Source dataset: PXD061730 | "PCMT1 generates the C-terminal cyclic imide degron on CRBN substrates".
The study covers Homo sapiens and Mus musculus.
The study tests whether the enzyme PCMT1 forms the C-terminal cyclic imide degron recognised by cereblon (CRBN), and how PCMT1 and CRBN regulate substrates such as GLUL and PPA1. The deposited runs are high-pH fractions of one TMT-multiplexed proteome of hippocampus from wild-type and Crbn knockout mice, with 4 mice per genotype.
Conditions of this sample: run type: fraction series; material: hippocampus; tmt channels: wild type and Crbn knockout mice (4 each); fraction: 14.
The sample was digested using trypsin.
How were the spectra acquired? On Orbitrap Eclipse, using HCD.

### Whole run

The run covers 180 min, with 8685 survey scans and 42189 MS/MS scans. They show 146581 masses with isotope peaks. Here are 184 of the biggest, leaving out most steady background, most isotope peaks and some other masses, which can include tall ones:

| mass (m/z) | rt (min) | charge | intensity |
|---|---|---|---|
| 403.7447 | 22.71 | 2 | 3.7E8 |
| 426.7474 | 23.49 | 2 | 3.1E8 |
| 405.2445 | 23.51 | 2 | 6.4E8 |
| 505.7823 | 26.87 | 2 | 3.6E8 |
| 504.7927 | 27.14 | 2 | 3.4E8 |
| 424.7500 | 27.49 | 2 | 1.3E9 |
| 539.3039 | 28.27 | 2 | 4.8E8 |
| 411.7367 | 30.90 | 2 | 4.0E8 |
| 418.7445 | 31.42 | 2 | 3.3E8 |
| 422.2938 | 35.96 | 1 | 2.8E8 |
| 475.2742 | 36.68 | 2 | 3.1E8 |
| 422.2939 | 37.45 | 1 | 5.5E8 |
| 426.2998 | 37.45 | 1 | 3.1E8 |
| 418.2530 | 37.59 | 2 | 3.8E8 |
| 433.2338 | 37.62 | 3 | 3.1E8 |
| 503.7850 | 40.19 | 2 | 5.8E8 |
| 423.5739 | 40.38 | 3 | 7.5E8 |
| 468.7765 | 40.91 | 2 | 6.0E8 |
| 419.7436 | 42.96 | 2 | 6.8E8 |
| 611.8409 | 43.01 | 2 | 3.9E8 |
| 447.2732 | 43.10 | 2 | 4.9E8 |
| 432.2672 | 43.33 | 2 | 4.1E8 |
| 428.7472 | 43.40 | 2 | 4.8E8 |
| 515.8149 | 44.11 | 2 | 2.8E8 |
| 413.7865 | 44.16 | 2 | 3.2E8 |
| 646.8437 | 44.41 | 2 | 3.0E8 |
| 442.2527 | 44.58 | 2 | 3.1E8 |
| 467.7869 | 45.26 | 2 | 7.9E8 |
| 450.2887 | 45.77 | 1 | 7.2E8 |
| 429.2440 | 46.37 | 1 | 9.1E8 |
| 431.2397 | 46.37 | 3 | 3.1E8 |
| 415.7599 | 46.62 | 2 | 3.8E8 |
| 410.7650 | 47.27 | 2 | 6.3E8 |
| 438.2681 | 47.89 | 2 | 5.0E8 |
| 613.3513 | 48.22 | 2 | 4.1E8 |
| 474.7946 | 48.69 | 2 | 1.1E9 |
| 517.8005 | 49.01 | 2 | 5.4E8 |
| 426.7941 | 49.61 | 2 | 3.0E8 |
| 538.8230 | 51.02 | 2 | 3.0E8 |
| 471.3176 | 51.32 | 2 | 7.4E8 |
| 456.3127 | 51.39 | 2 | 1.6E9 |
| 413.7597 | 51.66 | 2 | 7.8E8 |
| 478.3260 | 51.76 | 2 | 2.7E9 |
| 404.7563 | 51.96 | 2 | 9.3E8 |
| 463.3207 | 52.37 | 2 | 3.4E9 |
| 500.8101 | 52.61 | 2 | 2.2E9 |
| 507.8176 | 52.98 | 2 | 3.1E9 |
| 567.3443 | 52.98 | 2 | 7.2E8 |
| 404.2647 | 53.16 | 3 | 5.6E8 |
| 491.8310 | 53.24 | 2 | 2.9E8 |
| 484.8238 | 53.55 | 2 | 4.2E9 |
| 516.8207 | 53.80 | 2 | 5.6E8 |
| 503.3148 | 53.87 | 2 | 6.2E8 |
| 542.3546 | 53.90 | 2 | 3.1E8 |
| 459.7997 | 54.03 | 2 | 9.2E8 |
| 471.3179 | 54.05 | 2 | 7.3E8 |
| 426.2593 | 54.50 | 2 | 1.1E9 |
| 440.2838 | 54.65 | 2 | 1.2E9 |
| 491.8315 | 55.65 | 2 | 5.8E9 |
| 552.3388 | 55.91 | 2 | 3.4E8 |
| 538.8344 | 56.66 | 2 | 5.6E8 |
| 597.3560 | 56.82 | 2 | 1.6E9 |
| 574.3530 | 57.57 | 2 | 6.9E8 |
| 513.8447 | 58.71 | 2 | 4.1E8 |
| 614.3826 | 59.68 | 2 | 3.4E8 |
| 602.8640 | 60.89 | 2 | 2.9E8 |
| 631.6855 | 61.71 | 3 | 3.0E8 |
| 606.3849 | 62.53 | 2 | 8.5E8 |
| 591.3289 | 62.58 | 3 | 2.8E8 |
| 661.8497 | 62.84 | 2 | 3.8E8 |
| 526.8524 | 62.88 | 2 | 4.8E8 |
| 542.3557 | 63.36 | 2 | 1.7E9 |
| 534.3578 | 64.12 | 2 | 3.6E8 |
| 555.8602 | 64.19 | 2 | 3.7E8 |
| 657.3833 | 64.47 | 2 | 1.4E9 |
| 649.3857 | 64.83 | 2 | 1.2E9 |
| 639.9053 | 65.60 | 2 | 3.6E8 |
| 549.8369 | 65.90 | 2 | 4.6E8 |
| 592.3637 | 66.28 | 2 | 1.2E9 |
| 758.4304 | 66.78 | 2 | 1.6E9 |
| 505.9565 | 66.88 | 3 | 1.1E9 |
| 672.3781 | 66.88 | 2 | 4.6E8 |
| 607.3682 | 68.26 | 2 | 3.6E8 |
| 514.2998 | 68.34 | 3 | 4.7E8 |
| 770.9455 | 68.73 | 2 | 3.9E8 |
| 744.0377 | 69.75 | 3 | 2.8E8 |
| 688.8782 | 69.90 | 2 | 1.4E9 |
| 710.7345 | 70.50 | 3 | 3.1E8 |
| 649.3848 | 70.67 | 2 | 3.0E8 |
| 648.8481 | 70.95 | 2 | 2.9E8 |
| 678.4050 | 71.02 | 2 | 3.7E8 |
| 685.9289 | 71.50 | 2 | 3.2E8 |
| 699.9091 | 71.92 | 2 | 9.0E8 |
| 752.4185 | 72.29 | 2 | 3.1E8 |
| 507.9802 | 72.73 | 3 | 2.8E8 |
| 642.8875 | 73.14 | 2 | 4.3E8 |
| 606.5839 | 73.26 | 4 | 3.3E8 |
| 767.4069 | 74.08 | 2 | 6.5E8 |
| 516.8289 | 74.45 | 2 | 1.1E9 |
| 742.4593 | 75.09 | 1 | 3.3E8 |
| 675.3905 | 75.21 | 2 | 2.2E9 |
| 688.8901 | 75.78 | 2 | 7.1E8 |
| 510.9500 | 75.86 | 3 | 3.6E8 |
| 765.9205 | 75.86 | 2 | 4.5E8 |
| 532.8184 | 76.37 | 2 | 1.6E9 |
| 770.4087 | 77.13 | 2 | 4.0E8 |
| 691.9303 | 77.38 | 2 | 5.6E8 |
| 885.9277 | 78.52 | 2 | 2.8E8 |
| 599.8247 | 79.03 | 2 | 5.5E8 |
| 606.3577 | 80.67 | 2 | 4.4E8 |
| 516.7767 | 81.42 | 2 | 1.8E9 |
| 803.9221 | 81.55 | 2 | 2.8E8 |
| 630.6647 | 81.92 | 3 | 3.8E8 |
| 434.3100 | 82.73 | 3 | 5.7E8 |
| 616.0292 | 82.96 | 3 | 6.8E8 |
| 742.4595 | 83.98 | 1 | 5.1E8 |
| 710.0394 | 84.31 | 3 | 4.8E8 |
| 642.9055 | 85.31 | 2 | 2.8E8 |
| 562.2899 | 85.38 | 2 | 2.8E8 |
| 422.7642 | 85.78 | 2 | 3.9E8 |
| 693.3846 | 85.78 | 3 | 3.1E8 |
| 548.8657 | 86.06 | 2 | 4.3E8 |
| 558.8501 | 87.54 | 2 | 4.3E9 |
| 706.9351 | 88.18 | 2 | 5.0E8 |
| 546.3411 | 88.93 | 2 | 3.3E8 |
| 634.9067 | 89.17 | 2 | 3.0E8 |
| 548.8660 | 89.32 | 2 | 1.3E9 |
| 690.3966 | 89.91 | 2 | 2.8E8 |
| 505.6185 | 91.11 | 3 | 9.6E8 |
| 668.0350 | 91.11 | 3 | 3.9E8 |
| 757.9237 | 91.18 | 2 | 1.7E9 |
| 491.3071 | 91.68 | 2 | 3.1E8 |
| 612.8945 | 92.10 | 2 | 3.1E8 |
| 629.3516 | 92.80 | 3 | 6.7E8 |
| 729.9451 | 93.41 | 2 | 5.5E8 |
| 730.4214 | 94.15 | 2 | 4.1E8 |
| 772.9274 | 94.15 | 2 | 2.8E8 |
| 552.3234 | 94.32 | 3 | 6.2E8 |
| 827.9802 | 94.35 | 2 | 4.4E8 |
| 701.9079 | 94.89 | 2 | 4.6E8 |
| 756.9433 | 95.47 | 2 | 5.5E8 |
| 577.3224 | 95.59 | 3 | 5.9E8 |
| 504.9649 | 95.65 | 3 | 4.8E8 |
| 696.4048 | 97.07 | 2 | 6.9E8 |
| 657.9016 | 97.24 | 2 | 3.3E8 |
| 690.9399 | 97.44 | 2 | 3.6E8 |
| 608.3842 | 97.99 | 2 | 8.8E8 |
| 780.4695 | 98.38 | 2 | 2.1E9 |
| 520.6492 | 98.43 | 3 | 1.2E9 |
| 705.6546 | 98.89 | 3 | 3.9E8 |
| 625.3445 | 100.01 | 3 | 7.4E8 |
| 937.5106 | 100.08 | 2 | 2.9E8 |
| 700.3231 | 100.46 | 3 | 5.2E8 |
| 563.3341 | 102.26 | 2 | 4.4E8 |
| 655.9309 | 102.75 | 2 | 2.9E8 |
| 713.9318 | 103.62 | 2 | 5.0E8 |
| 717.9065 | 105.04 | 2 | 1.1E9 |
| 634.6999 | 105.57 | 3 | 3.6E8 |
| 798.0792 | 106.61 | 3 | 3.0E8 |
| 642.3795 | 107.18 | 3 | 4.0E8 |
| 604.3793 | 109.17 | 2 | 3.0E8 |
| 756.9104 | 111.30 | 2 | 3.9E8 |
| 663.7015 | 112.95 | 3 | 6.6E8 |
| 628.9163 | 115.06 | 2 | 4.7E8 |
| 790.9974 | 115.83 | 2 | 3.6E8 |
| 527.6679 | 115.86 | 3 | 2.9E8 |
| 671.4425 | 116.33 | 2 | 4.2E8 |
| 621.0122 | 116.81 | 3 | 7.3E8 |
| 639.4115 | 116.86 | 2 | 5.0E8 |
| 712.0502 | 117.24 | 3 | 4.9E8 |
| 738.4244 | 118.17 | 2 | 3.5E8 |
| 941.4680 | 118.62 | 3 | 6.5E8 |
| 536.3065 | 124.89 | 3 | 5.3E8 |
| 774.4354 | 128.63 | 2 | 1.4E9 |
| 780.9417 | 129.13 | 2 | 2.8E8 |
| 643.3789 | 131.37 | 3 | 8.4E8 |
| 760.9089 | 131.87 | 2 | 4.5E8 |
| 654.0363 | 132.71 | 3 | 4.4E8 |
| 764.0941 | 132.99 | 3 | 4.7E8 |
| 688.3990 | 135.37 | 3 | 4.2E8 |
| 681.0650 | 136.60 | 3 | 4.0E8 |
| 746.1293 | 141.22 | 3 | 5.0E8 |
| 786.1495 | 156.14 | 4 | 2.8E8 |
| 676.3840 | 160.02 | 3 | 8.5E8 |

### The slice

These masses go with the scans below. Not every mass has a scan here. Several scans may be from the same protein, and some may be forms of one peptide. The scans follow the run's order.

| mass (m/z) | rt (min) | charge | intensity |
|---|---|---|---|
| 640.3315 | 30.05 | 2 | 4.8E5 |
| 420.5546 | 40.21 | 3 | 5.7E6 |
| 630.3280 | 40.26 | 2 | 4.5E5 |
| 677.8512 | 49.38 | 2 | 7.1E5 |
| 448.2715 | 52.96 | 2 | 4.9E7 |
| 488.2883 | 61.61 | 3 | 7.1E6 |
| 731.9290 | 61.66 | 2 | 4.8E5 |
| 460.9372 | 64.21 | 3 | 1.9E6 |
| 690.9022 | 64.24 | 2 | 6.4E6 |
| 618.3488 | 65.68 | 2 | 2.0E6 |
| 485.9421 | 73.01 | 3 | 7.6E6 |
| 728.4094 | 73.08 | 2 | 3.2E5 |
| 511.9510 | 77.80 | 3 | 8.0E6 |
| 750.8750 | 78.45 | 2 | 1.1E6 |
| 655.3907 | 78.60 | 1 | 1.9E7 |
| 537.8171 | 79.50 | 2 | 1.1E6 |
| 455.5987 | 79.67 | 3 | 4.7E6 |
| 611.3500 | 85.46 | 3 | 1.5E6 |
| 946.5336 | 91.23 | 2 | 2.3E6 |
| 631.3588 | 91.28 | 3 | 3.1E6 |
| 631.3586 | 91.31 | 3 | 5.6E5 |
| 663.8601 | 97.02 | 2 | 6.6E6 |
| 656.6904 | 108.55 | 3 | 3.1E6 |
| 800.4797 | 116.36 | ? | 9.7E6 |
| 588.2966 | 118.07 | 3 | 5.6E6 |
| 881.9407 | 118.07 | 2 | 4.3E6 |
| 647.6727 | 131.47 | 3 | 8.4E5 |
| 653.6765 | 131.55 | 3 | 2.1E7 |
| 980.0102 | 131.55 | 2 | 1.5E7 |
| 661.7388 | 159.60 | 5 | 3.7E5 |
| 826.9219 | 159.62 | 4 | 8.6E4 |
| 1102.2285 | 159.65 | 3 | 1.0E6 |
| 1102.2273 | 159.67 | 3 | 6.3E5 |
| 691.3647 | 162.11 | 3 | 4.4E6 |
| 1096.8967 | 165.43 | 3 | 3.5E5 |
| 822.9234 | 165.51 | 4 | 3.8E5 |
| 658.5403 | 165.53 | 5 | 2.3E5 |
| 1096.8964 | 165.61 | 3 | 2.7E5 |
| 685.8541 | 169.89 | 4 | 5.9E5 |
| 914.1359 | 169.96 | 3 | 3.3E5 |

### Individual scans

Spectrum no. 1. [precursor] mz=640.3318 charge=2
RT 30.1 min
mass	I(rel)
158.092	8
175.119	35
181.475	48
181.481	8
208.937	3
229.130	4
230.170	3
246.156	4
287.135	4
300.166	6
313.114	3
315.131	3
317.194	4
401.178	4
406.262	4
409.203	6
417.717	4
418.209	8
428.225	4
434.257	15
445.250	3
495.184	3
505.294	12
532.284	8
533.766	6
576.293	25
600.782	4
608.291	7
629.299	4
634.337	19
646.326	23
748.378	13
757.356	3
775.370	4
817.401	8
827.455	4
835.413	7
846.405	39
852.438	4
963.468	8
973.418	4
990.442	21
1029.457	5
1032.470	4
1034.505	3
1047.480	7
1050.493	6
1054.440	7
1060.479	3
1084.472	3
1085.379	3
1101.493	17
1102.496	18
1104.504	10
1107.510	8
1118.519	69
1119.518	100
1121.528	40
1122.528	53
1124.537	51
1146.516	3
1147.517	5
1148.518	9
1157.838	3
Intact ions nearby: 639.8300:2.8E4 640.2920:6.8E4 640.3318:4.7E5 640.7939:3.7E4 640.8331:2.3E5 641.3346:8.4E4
Top hit: (tmtpro)-EAENSQAAR (firm)
From: Protein FAM204A (Fam204a, Q8C6C7)
Matched peaks:
175.119	y1
246.156	y2
317.194	y3
445.250	y4
532.284	y5
646.326	y6
775.370	y7
846.405	y8
434.257	b1
505.294	b2
634.337	b3
748.378	b4
835.413	b5
963.468	b6
1034.505	b7
158.092	y1-NH3
229.130	y2-NH3
300.166	y3-NH3
428.225	y4-NH3
629.299	y6-NH3
757.356	y7-H2O
817.401	b5-H2O
406.262	a1
287.135	internal SQA
315.131	internal AEN
401.178	internal NSQA

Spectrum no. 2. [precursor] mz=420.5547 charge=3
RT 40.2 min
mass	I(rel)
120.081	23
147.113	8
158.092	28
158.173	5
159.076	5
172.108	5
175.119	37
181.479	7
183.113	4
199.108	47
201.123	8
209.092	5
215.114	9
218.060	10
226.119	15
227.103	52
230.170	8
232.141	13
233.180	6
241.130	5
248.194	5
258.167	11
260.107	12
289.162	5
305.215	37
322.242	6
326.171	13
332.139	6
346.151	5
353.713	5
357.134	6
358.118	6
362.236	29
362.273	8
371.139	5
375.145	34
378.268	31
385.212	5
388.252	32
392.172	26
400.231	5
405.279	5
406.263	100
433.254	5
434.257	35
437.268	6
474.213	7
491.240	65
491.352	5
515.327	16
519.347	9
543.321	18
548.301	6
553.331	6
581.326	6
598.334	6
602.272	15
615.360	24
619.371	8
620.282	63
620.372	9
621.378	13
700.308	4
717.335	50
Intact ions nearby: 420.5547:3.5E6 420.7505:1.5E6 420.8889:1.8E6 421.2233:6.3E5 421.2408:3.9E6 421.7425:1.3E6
Top hit: (tmtpro)-THPEVC(cam)GR (firm)
From: TRAF-type zinc finger domain-containing protein 1 (Trafd1, Q3UDK1)
Matched peaks:
175.119	y1
232.141	y2
392.172	y3
491.240	y4
620.282	y5
717.335	y6
406.263	b1
543.321	b2
385.212	b4++
158.092	y1-NH3
215.114	y2-NH3
375.145	y3-NH3
474.213	y4-NH3
602.272	y5-H2O
700.308	y6-NH3
378.268	a1
515.327	a2
199.108	internal PE-CO
209.092	internal PE-H2O
218.060	internal C(cam)G
227.103	internal PE
260.107	internal VC(cam)
326.171	internal PEV
305.215	cleaved tag

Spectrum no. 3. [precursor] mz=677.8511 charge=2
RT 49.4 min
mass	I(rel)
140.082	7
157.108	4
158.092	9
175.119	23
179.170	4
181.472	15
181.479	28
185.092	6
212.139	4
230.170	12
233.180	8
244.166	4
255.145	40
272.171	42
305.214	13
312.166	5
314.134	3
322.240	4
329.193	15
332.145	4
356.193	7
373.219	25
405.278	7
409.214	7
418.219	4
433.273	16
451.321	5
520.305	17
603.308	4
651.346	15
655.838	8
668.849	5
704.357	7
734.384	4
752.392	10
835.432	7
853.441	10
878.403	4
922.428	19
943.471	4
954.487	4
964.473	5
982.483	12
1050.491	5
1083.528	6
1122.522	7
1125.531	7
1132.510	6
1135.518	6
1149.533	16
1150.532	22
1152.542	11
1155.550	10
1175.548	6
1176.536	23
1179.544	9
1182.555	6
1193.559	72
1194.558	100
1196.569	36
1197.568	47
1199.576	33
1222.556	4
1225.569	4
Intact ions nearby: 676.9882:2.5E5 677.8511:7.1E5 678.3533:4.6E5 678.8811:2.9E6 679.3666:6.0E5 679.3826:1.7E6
Top hit: (tmtpro)-QSMTTETPR (firm)
From: PHD finger protein 3 (Phf3, B2RQG2)
Matched peaks:
175.119	y1
272.171	y2
373.219	y3
603.308	y5
704.357	y6
922.428	y8
433.273	b1
520.305	b2
651.346	b3
752.392	b4
853.441	b5
982.483	b6
1083.528	b7
157.108	y1-H2O
158.092	y1-NH3
255.145	y2-NH3
356.193	y3-NH3
734.384	b4-H2O
835.432	b5-H2O
964.473	b6-H2O
405.278	a1
954.487	a6
668.849	parent-H2O++
314.134	internal TTE-H2O
332.145	internal TTE
305.214	cleaved tag

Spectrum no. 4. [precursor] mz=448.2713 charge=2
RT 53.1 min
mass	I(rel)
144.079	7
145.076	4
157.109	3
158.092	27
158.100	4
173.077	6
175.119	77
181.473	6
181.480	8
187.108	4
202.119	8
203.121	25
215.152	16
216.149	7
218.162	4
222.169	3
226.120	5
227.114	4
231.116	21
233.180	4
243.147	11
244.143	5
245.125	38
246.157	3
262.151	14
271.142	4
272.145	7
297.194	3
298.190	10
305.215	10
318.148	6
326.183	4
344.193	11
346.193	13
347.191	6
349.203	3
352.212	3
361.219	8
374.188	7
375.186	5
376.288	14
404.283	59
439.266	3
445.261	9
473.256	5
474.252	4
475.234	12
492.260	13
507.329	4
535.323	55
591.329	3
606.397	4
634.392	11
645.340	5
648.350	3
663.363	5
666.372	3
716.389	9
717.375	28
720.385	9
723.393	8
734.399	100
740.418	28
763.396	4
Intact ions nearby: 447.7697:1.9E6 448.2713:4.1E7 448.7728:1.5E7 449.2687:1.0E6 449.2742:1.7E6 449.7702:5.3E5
Top hit: unidentified

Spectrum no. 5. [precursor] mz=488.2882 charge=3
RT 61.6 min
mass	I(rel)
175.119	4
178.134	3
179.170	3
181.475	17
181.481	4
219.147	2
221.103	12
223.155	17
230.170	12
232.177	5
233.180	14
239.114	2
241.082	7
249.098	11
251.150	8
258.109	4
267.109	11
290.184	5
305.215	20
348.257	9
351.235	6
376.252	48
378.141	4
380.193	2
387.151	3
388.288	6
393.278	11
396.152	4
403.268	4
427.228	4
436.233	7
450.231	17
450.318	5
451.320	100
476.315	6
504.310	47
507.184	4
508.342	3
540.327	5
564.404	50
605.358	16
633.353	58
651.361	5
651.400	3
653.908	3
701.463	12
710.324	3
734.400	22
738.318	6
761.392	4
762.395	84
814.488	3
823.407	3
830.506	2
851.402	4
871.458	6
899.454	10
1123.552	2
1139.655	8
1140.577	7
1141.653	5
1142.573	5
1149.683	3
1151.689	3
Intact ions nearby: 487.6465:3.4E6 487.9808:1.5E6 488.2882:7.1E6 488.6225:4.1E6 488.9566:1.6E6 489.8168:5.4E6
Top hit: (tmtpro)-AQEEHIK(tmtpro) (firm)
From: Transmembrane protein 143 (Tmem143, Q8VD26)
Matched peaks:
451.320	y1
564.404	y2
701.463	y3
351.235	y3++
830.506	y4
376.252	b1
504.310	b2
633.353	b3
762.395	b4
899.454	b5
450.231	b5++
348.257	a1
476.315	a2
605.358	a3
734.400	a4
871.458	a5
223.155	internal HI-CO
239.114	internal EH-CO
249.098	internal EH-H2O
251.150	internal HI
258.109	internal QE
267.109	internal EH
378.141	internal EEH-H2O
380.193	internal EHI
387.151	internal QEE
396.152	internal EEH
305.215	cleaved tag

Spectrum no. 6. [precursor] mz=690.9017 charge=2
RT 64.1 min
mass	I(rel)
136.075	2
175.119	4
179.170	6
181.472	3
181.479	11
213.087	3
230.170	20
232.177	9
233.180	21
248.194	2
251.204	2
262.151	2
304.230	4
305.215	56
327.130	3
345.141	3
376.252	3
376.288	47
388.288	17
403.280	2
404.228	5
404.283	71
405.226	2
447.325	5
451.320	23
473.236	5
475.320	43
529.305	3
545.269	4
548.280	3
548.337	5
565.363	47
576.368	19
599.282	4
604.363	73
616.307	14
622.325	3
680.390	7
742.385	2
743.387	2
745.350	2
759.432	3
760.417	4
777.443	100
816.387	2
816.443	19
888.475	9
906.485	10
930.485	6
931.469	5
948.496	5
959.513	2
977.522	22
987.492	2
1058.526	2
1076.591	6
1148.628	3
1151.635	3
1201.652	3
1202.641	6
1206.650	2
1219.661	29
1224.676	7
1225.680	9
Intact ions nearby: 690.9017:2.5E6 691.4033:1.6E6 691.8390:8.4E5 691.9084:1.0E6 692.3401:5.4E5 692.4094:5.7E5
Top hit: (tmtpro)-VAEPDNK(tmtpro) (firm)
From: DNA topoisomerase 1 (Top1, Q04750) (or a close relative)
Matched peaks:
451.320	y1
565.363	y2
680.390	y3
777.443	y4
906.485	y5
977.522	y6
404.283	b1
475.320	b2
604.363	b3
816.443	b5
930.485	b6
548.337	y2-NH3
759.432	y4-H2O
760.417	y4-NH3
888.475	y5-H2O
959.513	y6-H2O
376.288	a1
447.325	a2
576.368	a3
213.087	internal PD
327.130	internal PDN
305.215	cleaved tag

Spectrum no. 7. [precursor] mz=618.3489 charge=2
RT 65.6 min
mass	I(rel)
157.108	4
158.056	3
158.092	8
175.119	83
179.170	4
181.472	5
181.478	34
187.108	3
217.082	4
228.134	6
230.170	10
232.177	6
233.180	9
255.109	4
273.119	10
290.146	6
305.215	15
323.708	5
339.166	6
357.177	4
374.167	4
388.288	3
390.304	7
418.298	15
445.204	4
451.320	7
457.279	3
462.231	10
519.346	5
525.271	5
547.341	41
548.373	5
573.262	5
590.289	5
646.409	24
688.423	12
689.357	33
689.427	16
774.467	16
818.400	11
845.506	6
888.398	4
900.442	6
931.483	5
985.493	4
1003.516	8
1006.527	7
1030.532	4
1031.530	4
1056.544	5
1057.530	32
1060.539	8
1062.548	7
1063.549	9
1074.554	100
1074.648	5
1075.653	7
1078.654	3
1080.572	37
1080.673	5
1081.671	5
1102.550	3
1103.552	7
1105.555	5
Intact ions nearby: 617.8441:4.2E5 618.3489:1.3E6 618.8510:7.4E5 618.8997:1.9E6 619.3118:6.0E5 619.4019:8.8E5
Top hit: (tmtpro)-LEVQATDR (firm)
From: DNA topoisomerase 1 (Top1, Q04750)
Matched peaks:
175.119	y1
290.146	y2
462.231	y4
590.289	y5
689.357	y6
818.400	y7
418.298	b1
547.341	b2
646.409	b3
774.467	b4
845.506	b5
157.108	y1-H2O
158.092	y1-NH3
273.119	y2-NH3
374.167	y3-NH3
445.204	y4-NH3
573.262	y5-NH3
390.304	a1
519.346	a2
339.166	internal EVQ-H2O
357.177	internal EVQ
305.215	cleaved tag

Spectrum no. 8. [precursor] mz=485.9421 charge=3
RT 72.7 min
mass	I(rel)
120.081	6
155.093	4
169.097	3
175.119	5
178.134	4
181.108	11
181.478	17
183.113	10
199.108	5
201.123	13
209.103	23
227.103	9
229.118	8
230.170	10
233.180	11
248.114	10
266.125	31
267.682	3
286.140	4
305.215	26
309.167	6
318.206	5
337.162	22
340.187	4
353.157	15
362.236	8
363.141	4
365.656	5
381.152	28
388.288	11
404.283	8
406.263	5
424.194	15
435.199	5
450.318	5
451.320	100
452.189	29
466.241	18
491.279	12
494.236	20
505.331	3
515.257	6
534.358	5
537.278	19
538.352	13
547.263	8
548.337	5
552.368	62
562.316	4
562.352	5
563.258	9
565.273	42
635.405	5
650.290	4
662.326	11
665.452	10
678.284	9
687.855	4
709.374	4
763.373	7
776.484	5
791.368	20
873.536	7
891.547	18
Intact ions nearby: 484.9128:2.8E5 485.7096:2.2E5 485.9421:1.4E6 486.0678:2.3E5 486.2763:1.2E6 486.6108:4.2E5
Top hit: LDGAHAPELTK(tmtpro) (firm)
From: Glutaredoxin-3 (Glrx3, Q9CQM9)
Matched peaks:
451.320	y1
552.368	y2
665.452	y3
891.547	y5
229.118	b2
286.140	b3
494.236	b5
565.273	b6
662.326	b7
791.368	b8
534.358	y2-H2O
267.682	y2-H2O++
776.484	y4-H2O
873.536	y5-H2O
547.263	b6-H2O
201.123	a2
466.241	a5
537.278	a6
763.373	a8
169.097	internal AP
181.108	internal AH-CO
199.108	internal PE-CO
209.103	internal AH
227.103	internal PE
266.125	internal GAH
337.162	internal GAHA
340.187	internal PEL
381.152	internal DGAH
435.199	internal HAPE
305.215	cleaved tag

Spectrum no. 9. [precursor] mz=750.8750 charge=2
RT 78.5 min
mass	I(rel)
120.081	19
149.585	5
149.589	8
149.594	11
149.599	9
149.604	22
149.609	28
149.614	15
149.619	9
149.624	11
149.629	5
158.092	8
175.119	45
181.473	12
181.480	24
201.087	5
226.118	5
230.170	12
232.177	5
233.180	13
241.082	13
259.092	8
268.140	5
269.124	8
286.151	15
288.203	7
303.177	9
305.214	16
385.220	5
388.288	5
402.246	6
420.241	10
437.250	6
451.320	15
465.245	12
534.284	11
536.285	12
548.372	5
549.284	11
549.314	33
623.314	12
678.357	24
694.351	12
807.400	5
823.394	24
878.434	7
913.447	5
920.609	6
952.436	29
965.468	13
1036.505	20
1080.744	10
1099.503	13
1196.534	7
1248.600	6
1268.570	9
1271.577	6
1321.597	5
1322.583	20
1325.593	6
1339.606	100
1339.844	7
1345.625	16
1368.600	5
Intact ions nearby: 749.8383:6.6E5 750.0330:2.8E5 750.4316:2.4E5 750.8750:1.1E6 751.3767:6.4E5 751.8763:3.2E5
Top hit: (tmtpro)-C(cam)ASAEEFVQR (firm)
From: Pre-mRNA-splicing factor ATP-dependent RNA helicase DHX16 (Dhx16, Q921Y1)
Matched peaks:
175.119	y1
303.177	y2
402.246	y3
549.314	y4
678.357	y5
807.400	y6
878.434	y7
965.468	y8
1036.505	y9
465.245	b1
536.285	b2
623.314	b3
694.351	b4
823.394	b5
952.436	b6
1099.503	b7
158.092	y1-NH3
286.151	y2-NH3
385.220	y3-NH3
437.250	a1
120.081	F immonium
305.214	cleaved tag

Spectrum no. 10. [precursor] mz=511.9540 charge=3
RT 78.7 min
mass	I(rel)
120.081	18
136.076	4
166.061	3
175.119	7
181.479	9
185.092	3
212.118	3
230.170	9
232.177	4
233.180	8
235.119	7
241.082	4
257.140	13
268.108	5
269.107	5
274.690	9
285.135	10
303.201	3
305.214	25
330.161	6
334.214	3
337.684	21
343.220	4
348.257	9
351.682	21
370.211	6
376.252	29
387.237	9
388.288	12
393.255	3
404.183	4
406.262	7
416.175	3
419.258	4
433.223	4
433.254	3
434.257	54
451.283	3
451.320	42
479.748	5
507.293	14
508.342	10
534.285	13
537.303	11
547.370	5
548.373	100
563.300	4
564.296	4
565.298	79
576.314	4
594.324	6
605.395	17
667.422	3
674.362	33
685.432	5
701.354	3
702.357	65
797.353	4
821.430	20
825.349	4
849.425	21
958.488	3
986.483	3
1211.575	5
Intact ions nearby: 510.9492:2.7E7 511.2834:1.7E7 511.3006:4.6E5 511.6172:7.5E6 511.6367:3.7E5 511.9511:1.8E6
Top hit: (tmtpro)-EMHFHPK(tmtpro) (firm)
From: Pyruvate carboxylase, mitochondrial (Pc, Q05920)
Matched peaks:
451.320	y1
548.373	y2
274.690	y2++
685.432	y3
343.220	y3++
434.257	b1
565.298	b2
702.357	b3
351.682	b3++
849.425	b4
986.483	b5
667.422	y3-H2O
406.262	a1
537.303	a2
674.362	a3
821.430	a4
958.488	a5
235.119	internal HP
257.140	internal HF-CO
269.107	internal MH
285.135	internal HF
416.175	internal MHF
120.081	F immonium
305.214	cleaved tag

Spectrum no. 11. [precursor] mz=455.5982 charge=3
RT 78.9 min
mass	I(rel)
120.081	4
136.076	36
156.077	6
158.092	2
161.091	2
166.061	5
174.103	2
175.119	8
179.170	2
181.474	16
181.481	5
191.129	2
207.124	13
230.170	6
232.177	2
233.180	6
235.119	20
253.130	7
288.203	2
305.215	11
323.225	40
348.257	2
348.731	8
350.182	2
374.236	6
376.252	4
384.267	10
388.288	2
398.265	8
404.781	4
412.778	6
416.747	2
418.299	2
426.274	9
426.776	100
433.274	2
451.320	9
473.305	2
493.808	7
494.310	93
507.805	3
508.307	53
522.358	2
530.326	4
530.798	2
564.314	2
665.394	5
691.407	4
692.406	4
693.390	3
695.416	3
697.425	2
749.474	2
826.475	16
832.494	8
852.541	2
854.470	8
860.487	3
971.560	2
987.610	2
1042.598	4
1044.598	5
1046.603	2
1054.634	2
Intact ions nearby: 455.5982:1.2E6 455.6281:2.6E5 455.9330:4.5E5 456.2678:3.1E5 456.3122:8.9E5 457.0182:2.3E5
Top hit: no confident match

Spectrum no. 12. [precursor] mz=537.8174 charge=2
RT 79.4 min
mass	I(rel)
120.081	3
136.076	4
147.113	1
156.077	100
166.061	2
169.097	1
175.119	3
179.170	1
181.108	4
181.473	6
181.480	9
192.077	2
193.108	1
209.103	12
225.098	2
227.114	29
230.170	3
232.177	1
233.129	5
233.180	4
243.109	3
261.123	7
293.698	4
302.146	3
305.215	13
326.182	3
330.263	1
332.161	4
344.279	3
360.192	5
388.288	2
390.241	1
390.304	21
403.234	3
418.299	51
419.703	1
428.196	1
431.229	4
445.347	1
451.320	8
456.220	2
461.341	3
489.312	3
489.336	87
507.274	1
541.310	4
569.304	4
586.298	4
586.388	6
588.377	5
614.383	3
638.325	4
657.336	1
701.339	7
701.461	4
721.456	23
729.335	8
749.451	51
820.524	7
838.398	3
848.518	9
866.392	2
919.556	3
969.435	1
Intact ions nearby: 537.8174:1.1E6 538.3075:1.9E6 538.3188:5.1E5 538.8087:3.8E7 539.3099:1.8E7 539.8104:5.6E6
Top hit: (tmtpro)-IAPYVAH (firm)
From: Pyruvate carboxylase, mitochondrial (Pc, Q05920)
Matched peaks:
156.077	y1
227.114	y2
326.182	y3
586.298	y5
657.336	y6
418.299	b1
489.336	b2
586.388	b3
749.451	b4
848.518	b5
919.556	b6
209.103	y2-H2O
390.304	a1
461.341	a2
721.456	a4
820.524	a5
169.097	internal AP
233.129	internal PY-CO
261.123	internal PY
332.161	internal APY
360.192	internal PYV
431.229	internal APYV
136.076	Y immonium
305.215	cleaved tag

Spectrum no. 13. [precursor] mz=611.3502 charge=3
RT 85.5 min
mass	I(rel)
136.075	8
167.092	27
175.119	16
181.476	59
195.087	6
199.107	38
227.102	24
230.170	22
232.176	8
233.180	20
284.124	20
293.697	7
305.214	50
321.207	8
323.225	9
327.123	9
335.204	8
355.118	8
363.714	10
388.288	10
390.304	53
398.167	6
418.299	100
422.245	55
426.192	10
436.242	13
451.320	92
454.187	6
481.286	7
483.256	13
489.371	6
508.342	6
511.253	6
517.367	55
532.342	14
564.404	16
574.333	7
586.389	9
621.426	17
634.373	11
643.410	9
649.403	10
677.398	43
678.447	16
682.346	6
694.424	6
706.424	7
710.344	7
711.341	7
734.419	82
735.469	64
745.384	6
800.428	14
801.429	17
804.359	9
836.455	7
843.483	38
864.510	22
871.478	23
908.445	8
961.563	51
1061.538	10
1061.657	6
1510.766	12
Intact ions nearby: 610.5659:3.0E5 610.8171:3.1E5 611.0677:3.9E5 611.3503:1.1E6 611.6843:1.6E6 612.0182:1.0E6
Top hit: (tmtpro)-IVC(cam)GHPEGGGLK(tmtpro) (firm)
From: Phospholipid-transporting ATPase ABCA1 (Abca1, P41233)
Matched peaks:
451.320	y1
564.404	y2
621.426	y3
678.447	y4
735.469	y5
864.510	y6
961.563	y7
481.286	y7++
418.299	b1
517.367	b2
677.398	b3
734.419	b4
871.478	b5
436.242	b5++
390.304	a1
489.371	a2
649.403	a3
706.424	a4
843.483	a5
167.092	internal GH-CO
195.087	internal GH
199.107	internal PE-CO
227.102	internal PE
284.124	internal PEG
355.118	internal C(cam)GH
398.167	internal PEGGG
454.187	internal VC(cam)GH
511.253	internal PEGGGL
305.214	cleaved tag

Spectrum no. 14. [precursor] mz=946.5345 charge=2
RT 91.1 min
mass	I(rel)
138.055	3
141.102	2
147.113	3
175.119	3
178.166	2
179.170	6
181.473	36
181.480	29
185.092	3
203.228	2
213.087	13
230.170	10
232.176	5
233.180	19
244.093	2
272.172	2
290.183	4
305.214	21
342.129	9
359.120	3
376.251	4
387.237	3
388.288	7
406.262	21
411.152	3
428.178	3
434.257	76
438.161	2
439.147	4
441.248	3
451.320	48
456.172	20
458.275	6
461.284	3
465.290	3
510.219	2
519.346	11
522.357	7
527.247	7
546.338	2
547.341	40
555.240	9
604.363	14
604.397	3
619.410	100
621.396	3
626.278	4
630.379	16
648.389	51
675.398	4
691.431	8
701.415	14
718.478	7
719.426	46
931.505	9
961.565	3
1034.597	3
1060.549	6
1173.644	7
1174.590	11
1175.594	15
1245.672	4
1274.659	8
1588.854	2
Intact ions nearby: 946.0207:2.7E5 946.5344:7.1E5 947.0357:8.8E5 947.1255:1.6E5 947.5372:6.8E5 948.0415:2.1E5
Top hit: (tmtpro)-ELTAPDENVPAK(tmtpro) (firm)
From: DNA topoisomerase 1 (Top1, Q04750)
Matched peaks:
451.320	y1
522.357	y2
619.410	y3
718.478	y4
961.565	y6
1173.644	y8
434.257	b1
547.341	b2
648.389	b3
719.426	b4
931.505	b6
1060.549	b7
1174.590	b8
630.379	b3-H2O
701.415	b4-H2O
406.262	a1
519.346	a2
691.431	a4
185.092	internal PD-CO
213.087	internal PD
244.093	internal EN
342.129	internal PDE
359.120	internal DEN
456.172	internal PDEN
555.240	internal PDENV
305.214	cleaved tag
1175.594	b8 M+1

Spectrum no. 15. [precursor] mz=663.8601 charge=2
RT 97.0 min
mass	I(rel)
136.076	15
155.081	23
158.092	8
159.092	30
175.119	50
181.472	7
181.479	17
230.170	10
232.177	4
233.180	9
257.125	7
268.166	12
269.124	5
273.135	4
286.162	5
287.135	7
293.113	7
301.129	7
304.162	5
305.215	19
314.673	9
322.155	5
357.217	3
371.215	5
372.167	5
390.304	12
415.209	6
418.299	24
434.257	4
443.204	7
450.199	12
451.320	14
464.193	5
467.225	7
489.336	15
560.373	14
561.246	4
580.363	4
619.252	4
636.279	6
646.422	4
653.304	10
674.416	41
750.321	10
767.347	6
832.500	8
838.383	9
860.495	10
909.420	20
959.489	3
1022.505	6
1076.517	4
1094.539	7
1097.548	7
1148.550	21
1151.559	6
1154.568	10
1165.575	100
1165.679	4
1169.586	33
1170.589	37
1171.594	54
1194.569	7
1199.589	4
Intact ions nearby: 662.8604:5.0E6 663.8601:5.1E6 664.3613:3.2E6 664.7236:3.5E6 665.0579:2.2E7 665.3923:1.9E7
Top hit: (tmtpro)-IAANWYER (firm)
From: NADH dehydrogenase [ubiquinone] iron-sulfur protein 3, mitochondrial (Ndufs3, Q9DCT2)
Matched peaks:
175.119	y1
304.162	y2
467.225	y3
653.304	y4
767.347	y5
838.383	y6
909.420	y7
418.299	b1
489.336	b2
560.373	b3
674.416	b4
860.495	b5
158.092	y1-NH3
287.135	y2-NH3
450.199	y3-NH3
636.279	y4-NH3
750.321	y5-NH3
390.304	a1
646.422	a4
832.500	a5
257.125	internal AAN
372.167	internal ANW
443.204	internal AANW
464.193	internal NWY
136.076	Y immonium
159.092	W immonium
305.215	cleaved tag

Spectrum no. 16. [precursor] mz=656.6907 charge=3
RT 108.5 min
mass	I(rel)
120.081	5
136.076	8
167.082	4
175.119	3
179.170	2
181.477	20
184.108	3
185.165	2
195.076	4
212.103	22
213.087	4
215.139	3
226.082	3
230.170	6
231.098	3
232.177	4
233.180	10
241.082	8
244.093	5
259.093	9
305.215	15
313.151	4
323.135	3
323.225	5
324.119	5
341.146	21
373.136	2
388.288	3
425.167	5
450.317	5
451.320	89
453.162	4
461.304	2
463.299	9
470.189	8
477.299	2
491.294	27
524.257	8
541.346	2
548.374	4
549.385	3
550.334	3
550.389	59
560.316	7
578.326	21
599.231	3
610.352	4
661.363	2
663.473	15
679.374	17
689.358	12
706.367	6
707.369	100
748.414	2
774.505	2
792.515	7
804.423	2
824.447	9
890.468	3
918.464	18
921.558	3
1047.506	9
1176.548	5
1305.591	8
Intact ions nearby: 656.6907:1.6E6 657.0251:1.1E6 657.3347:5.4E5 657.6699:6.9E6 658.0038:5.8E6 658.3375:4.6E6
Top hit: (tmtpro)-WSEPNEEELVK(tmtpro) (firm)
From: Flap endonuclease 1 (Fen1, P39749)
Matched peaks:
451.320	y1
550.389	y2
663.473	y3
792.515	y4
921.558	y5
491.294	b1
578.326	b2
707.369	b3
804.423	b4
918.464	b5
1047.506	b6
1176.548	b7
1305.591	b8
774.505	y4-H2O
560.316	b2-H2O
689.358	b3-H2O
463.299	a1
550.334	a2
679.374	a3
890.468	a5
184.108	internal PN-CO
212.103	internal PN
226.082	internal NE-H2O
231.098	internal EE-CO
241.082	internal EE-H2O
244.093	internal NE
259.093	internal EE
323.135	internal EPN-H2O
341.146	internal EPN
373.136	internal NEE
470.189	internal EPNE
599.231	internal PNEEE
305.215	cleaved tag

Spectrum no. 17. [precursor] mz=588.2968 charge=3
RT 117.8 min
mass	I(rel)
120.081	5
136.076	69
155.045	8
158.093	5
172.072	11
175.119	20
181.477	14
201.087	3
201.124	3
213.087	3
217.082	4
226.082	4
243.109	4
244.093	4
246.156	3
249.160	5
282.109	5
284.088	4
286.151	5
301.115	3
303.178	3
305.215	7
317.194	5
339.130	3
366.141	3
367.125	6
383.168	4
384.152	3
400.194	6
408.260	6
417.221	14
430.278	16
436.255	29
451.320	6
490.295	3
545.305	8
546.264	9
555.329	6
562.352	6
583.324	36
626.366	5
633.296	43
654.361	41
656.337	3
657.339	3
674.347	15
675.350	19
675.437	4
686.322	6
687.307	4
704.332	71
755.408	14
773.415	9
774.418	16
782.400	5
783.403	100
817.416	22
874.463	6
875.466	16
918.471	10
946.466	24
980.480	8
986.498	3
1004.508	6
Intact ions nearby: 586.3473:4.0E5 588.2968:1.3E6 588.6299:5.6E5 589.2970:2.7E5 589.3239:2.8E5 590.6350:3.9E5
Top hit: (tmtpro)-MFAEYLASENQR (firm)
From: Coatomer subunit epsilon (Cope, O89079)
Matched peaks:
175.119	y1
303.178	y2
417.221	y3
546.264	y4
633.296	y5
704.332	y6
817.416	y7
980.480	y8
436.255	b1
583.324	b2
654.361	b3
783.403	b4
946.466	b5
158.093	y1-NH3
286.151	y2-NH3
400.194	y3-NH3
686.322	y6-H2O
687.307	y6-NH3
408.260	a1
555.329	a2
626.366	a3
755.408	a4
918.471	a5
201.087	internal AE
217.082	internal SE
226.082	internal EN-H2O
243.109	internal NQ
244.093	internal EN
120.081	F immonium
136.076	Y immonium
305.215	cleaved tag

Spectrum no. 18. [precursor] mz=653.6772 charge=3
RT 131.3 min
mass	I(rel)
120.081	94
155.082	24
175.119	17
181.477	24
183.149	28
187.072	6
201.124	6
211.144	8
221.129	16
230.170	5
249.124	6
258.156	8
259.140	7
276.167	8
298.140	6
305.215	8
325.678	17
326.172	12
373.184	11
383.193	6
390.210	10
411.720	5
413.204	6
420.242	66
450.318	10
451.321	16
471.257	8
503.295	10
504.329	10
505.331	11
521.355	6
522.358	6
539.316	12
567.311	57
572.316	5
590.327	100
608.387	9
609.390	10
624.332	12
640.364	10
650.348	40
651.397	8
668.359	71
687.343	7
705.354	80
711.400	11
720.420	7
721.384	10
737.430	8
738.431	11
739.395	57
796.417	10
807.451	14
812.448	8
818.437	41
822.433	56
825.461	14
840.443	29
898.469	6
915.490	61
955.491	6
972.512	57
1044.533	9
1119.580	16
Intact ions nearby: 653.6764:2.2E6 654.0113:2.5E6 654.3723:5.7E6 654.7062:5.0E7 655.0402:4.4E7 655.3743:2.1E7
Top hit: (tmtpro)-DFTATFGPLDSLNTR (firm)
From: Pyruvate carboxylase, mitochondrial (Pc, Q05920)
Matched peaks:
175.119	y1
276.167	y2
390.210	y3
503.295	y4
590.327	y5
705.354	y6
818.437	y7
915.490	y8
972.512	y9
1119.580	y10
420.242	b1
567.311	b2
668.359	b3
739.395	b4
840.443	b5
1044.533	b7
258.156	y2-H2O
259.140	y2-NH3
373.184	y3-NH3
572.316	y5-H2O
687.343	y6-H2O
898.469	y8-NH3
955.491	y9-NH3
650.348	b3-H2O
721.384	b4-H2O
822.433	b5-H2O
539.316	a2
640.364	a3
711.400	a4
812.448	a5
155.082	internal GP
183.149	internal PL-CO
201.124	internal SL
211.144	internal PL
221.129	internal FT-CO
249.124	internal FT
326.172	internal PLD
383.193	internal GPLD
413.204	internal PLDS
120.081	F immonium
305.215	cleaved tag

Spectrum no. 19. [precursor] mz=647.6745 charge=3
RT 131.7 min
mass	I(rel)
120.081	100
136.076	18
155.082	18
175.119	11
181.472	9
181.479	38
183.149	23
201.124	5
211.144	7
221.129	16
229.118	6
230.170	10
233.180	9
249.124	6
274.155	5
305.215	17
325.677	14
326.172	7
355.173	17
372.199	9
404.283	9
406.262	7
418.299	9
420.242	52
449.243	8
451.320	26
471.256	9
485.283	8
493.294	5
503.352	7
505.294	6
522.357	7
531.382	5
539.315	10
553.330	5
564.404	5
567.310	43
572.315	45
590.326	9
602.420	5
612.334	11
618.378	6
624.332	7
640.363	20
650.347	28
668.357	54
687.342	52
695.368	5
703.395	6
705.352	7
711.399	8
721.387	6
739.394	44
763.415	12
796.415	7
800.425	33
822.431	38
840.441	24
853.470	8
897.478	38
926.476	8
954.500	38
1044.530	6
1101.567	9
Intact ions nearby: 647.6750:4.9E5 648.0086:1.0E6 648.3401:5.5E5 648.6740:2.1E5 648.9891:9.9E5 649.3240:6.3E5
Top hit: unknown

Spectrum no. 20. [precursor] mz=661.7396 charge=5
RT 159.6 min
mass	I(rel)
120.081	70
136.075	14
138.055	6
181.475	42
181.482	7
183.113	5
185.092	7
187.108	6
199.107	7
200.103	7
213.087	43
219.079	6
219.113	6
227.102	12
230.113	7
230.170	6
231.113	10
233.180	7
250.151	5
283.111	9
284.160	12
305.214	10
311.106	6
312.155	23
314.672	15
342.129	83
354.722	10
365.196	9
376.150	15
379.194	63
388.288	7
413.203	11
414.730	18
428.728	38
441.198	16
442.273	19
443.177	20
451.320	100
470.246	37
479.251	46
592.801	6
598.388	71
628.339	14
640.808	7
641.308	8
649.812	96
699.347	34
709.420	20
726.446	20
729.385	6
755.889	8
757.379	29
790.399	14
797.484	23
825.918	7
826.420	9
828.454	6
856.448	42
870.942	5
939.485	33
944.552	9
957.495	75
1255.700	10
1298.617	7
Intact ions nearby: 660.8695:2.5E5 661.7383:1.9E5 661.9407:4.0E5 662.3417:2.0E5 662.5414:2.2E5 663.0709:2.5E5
Top hit: (tmtpro)-HGEEVTPEDVLSAAM(ox)YPDVFAQFK(tmtpro) (firm)
From: Pyruvate carboxylase, mitochondrial (Pc, Q05920)
Matched peaks:
451.320	y1
598.388	y2
726.446	y3
797.484	y4
944.552	y5
1255.700	y8
442.273	b1
250.151	b2++
628.339	b3
314.672	b3++
757.379	b4
379.194	b4++
856.448	b5
428.728	b5++
957.495	b6
479.251	b6++
1298.617	b9
649.812	b9++
699.347	b10++
755.889	b11++
709.420	y3-NH3
939.485	b6-H2O
470.246	b6-H2O++
640.808	b9-H2O++
790.399	b12-H2O++
825.918	b13-H2O++
729.385	a4
828.454	a5
185.092	internal PD-CO
199.107	internal TP
200.103	internal AQ
213.087	internal PD
219.079	internal AM(ox)
219.113	internal FA
227.102	internal PE
230.113	internal SAA
283.111	internal M(ox)Y-CO
311.106	internal M(ox)Y
312.155	internal PDV
342.129	internal PED
376.150	internal YPD
441.198	internal PEDV
443.177	internal TPED
120.081	F immonium
136.075	Y immonium
305.214	cleaved tag
641.308	b9-H2O++ M+1
826.420	b13-H2O++ M+1

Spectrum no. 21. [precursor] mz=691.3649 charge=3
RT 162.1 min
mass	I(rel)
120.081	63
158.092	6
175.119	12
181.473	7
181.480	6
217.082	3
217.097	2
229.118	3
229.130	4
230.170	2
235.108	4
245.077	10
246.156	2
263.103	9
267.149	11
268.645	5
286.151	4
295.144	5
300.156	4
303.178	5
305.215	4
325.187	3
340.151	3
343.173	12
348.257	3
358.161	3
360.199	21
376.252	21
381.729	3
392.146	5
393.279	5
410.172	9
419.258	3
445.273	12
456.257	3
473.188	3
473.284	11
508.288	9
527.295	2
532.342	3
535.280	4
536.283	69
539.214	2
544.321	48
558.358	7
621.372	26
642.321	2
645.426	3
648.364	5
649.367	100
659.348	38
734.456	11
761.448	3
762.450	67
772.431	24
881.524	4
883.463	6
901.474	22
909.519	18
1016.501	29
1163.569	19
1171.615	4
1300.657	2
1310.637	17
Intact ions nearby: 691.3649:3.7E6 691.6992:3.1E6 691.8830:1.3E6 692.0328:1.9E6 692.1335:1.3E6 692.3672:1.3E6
Top hit: (tmtpro)-AC(cam)LIFFDEIDAIGGAR (firm)
From: 26S proteasome regulatory subunit 7 (Psmc2, P46471)
Matched peaks:
175.119	y1
246.156	y2
303.178	y3
360.199	y4
473.284	y5
544.321	y6
659.348	y7
772.431	y8
901.474	y9
1016.501	y10
1163.569	y11
1310.637	y12
376.252	b1
536.283	b2
649.367	b3
762.450	b4
909.519	b5
1171.615	b7
1300.657	b8
158.092	y1-NH3
229.130	y2-NH3
286.151	y3-NH3
343.173	y4-NH3
456.257	y5-NH3
527.295	y6-NH3
642.321	y7-NH3
883.463	y9-H2O
348.257	a1
508.288	a2
621.372	a3
734.456	a4
881.524	a5
217.082	internal DE-CO
229.118	internal ID
235.108	internal FD-CO
245.077	internal DE
263.103	internal FD
267.149	internal FF-CO
295.144	internal FF
300.156	internal IDA
340.151	internal DEI-H2O
358.161	internal DEI
392.146	internal FDE
410.172	internal FFD
473.188	internal DEID
539.214	internal FFDE
120.081	F immonium
305.215	cleaved tag

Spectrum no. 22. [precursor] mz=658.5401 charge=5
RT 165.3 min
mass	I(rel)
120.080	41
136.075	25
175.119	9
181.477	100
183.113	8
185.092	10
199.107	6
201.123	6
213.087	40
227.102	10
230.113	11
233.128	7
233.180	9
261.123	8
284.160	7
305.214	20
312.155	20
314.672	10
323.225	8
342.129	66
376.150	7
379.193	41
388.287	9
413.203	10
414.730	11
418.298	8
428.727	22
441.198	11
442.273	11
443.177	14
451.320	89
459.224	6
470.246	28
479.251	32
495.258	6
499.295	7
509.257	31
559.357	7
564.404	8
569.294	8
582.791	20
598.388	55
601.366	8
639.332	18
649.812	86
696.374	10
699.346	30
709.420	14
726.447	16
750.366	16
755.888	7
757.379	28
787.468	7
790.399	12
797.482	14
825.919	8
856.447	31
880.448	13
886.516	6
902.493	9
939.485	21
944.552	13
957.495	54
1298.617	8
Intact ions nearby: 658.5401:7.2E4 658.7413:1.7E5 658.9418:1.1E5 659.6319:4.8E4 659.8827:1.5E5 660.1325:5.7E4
Against scan 20, this peptide measures about 16.00 Da lighter. Shared peaks include that scan's b9++, b10++, b11++, y1, y2, y3, y4 and y5.
Top hit: (tmtpro)-HGEEVTPEDVLSAAMYPDVFAQFK(tmtpro) (firm)
From: Pyruvate carboxylase, mitochondrial (Pc, Q05920)
Matched peaks:
451.320	y1
598.388	y2
726.447	y3
797.482	y4
944.552	y5
442.273	b1
499.295	b2
314.672	b3++
757.379	b4
379.193	b4++
856.447	b5
428.727	b5++
957.495	b6
479.251	b6++
1298.617	b9
649.812	b9++
699.346	b10++
755.888	b11++
709.420	y3-NH3
939.485	b6-H2O
470.246	b6-H2O++
790.399	b12-H2O++
825.919	b13-H2O++
183.113	internal VT-H2O
185.092	internal PD-CO
199.107	internal TP
201.123	internal VT
213.087	internal PD
227.102	internal PE
230.113	internal SAA
233.128	internal YP-CO
261.123	internal YP
312.155	internal PDV
342.129	internal PED
376.150	internal YPD
441.198	internal PEDV
443.177	internal TPED
459.224	internal PDVF
120.080	F immonium
136.075	Y immonium
305.214	cleaved tag

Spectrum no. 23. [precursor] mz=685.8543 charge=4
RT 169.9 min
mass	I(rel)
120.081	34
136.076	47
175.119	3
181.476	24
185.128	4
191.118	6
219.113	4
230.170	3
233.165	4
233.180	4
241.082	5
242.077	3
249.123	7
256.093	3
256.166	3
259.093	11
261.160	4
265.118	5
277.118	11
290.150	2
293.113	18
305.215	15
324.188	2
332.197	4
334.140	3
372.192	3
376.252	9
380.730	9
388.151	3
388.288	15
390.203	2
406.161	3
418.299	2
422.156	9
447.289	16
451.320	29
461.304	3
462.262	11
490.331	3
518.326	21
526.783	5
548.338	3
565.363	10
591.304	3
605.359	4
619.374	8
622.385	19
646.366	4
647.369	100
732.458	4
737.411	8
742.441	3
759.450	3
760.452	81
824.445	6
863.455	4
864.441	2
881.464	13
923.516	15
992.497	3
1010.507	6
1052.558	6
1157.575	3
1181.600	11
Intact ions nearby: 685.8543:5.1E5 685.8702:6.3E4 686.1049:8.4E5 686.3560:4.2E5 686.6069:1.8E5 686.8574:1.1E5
Top hit: (tmtpro)-AAAEIYEEFLAAFEGSDGNK(tmtpro) (firm)
From: U2 snRNP-associated SURP motif-containing protein (U2surp, Q6NV83)
Matched peaks:
451.320	y1
565.363	y2
622.385	y3
737.411	y4
824.445	y5
881.464	y6
1010.507	y7
1157.575	y8
376.252	b1
447.289	b2
518.326	b3
647.369	b4
760.452	b5
923.516	b6
1052.558	b7
1181.600	b8
548.338	y2-NH3
605.359	y3-NH3
863.455	y6-H2O
864.441	y6-NH3
992.497	y7-H2O
742.441	b5-H2O
490.331	a3
619.374	a4
732.458	a5
185.128	internal LA
191.118	internal AF-CO
219.113	internal AF
233.165	internal FL-CO
241.082	internal EE-H2O
249.123	internal EF-CO
256.166	internal LAA
259.093	internal EE
261.160	internal FL
265.118	internal YE-CO
277.118	internal EF
290.150	internal AAF
293.113	internal YE
332.197	internal FLA
334.140	internal FEG
372.192	internal EFL-H2O
388.151	internal EEF-H2O
390.203	internal EFL
406.161	internal EEF
422.156	internal YEE
120.081	F immonium
136.076	Y immonium
305.215	cleaved tag

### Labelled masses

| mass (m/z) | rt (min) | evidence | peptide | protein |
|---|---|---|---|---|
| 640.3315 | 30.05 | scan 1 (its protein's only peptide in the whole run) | (tmtpro)-EAENSQAAR | Fam204a (rests on one peptide) |
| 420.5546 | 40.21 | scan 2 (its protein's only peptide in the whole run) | (tmtpro)-THPEVC(cam)GR | Trafd1 (rests on one peptide) |
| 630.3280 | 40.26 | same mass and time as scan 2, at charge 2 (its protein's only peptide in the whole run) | (tmtpro)-THPEVC(cam)GR | Trafd1 (rests on one peptide) |
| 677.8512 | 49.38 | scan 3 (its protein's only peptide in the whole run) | (tmtpro)-QSMTTETPR | Phf3 (rests on one peptide) |
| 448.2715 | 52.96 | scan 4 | not assigned | - |
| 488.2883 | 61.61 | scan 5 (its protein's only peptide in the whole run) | (tmtpro)-AQEEHIK(tmtpro) | Tmem143 (rests on one peptide) |
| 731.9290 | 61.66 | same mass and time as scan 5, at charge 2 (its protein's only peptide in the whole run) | (tmtpro)-AQEEHIK(tmtpro) | Tmem143 (rests on one peptide) |
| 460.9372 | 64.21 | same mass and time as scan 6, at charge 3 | (tmtpro)-VAEPDNK(tmtpro) | Top1 (or a close relative) |
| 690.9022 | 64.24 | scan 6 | (tmtpro)-VAEPDNK(tmtpro) | Top1 (or a close relative) |
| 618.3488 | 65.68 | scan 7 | (tmtpro)-LEVQATDR | Top1 |
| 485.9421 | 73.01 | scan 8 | LDGAHAPELTK(tmtpro) | Glrx3 |
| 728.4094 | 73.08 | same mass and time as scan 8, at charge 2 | LDGAHAPELTK(tmtpro) | Glrx3 |
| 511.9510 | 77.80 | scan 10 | (tmtpro)-EMHFHPK(tmtpro) | Pc |
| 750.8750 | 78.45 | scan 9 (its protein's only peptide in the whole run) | (tmtpro)-C(cam)ASAEEFVQR | Dhx16 (rests on one peptide) |
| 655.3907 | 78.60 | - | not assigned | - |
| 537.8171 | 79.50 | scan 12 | (tmtpro)-IAPYVAH | Pc |
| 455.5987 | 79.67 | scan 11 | not assigned | - |
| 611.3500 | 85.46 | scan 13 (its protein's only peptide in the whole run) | (tmtpro)-IVC(cam)GHPEGGGLK(tmtpro) | Abca1 (rests on one peptide) |
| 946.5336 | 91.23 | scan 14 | (tmtpro)-ELTAPDENVPAK(tmtpro) | Top1 |
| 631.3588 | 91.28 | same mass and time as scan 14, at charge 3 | (tmtpro)-ELTAPDENVPAK(tmtpro) | Top1 |
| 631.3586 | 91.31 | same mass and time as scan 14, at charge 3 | (tmtpro)-ELTAPDENVPAK(tmtpro) | Top1 |
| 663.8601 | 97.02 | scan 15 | (tmtpro)-IAANWYER | Ndufs3 |
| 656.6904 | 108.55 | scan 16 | (tmtpro)-WSEPNEEELVK(tmtpro) | Fen1 |
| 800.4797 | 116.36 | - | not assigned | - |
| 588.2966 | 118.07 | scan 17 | (tmtpro)-MFAEYLASENQR | Cope |
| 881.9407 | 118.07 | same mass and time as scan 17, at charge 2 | (tmtpro)-MFAEYLASENQR | Cope |
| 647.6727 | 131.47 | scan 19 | not assigned | - |
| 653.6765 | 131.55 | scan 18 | (tmtpro)-DFTATFGPLDSLNTR | Pc |
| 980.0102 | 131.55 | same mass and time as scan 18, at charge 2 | (tmtpro)-DFTATFGPLDSLNTR | Pc |
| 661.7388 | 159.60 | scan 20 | (tmtpro)-HGEEVTPEDVLSAAM(ox)YPDVFAQFK(tmtpro) | Pc |
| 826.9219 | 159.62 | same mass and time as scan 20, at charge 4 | (tmtpro)-HGEEVTPEDVLSAAM(ox)YPDVFAQFK(tmtpro) | Pc |
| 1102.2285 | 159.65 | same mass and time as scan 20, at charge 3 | (tmtpro)-HGEEVTPEDVLSAAM(ox)YPDVFAQFK(tmtpro) | Pc |
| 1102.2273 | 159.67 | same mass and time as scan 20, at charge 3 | (tmtpro)-HGEEVTPEDVLSAAM(ox)YPDVFAQFK(tmtpro) | Pc |
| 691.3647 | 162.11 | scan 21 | (tmtpro)-AC(cam)LIFFDEIDAIGGAR | Psmc2 |
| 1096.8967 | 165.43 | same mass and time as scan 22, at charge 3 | (tmtpro)-HGEEVTPEDVLSAAMYPDVFAQFK(tmtpro) | Pc |
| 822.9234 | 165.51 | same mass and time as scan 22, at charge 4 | (tmtpro)-HGEEVTPEDVLSAAMYPDVFAQFK(tmtpro) | Pc |
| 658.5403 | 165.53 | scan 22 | (tmtpro)-HGEEVTPEDVLSAAMYPDVFAQFK(tmtpro) | Pc |
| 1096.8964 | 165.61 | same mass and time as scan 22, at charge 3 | (tmtpro)-HGEEVTPEDVLSAAMYPDVFAQFK(tmtpro) | Pc |
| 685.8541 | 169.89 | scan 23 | (tmtpro)-AAAEIYEEFLAAFEGSDGNK(tmtpro) | U2surp |
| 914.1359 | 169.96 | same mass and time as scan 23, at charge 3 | (tmtpro)-AAAEIYEEFLAAFEGSDGNK(tmtpro) | U2surp |

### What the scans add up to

- Scans 6, 7 and 14: 3 peptides of DNA topoisomerase 1 (Top1, Q04750). These scans cover residues 187-193, 606-617 and 703-710 of its 767 residues. 1 of the peptides could also come from a close relative.
- Scans 10, 12, 18, 20 and 22: 4 peptides of Pyruvate carboxylase, mitochondrial (Pc, Q05920). These scans cover residues 590-596, 998-1036 and 1097-1103 of its 1178 residues.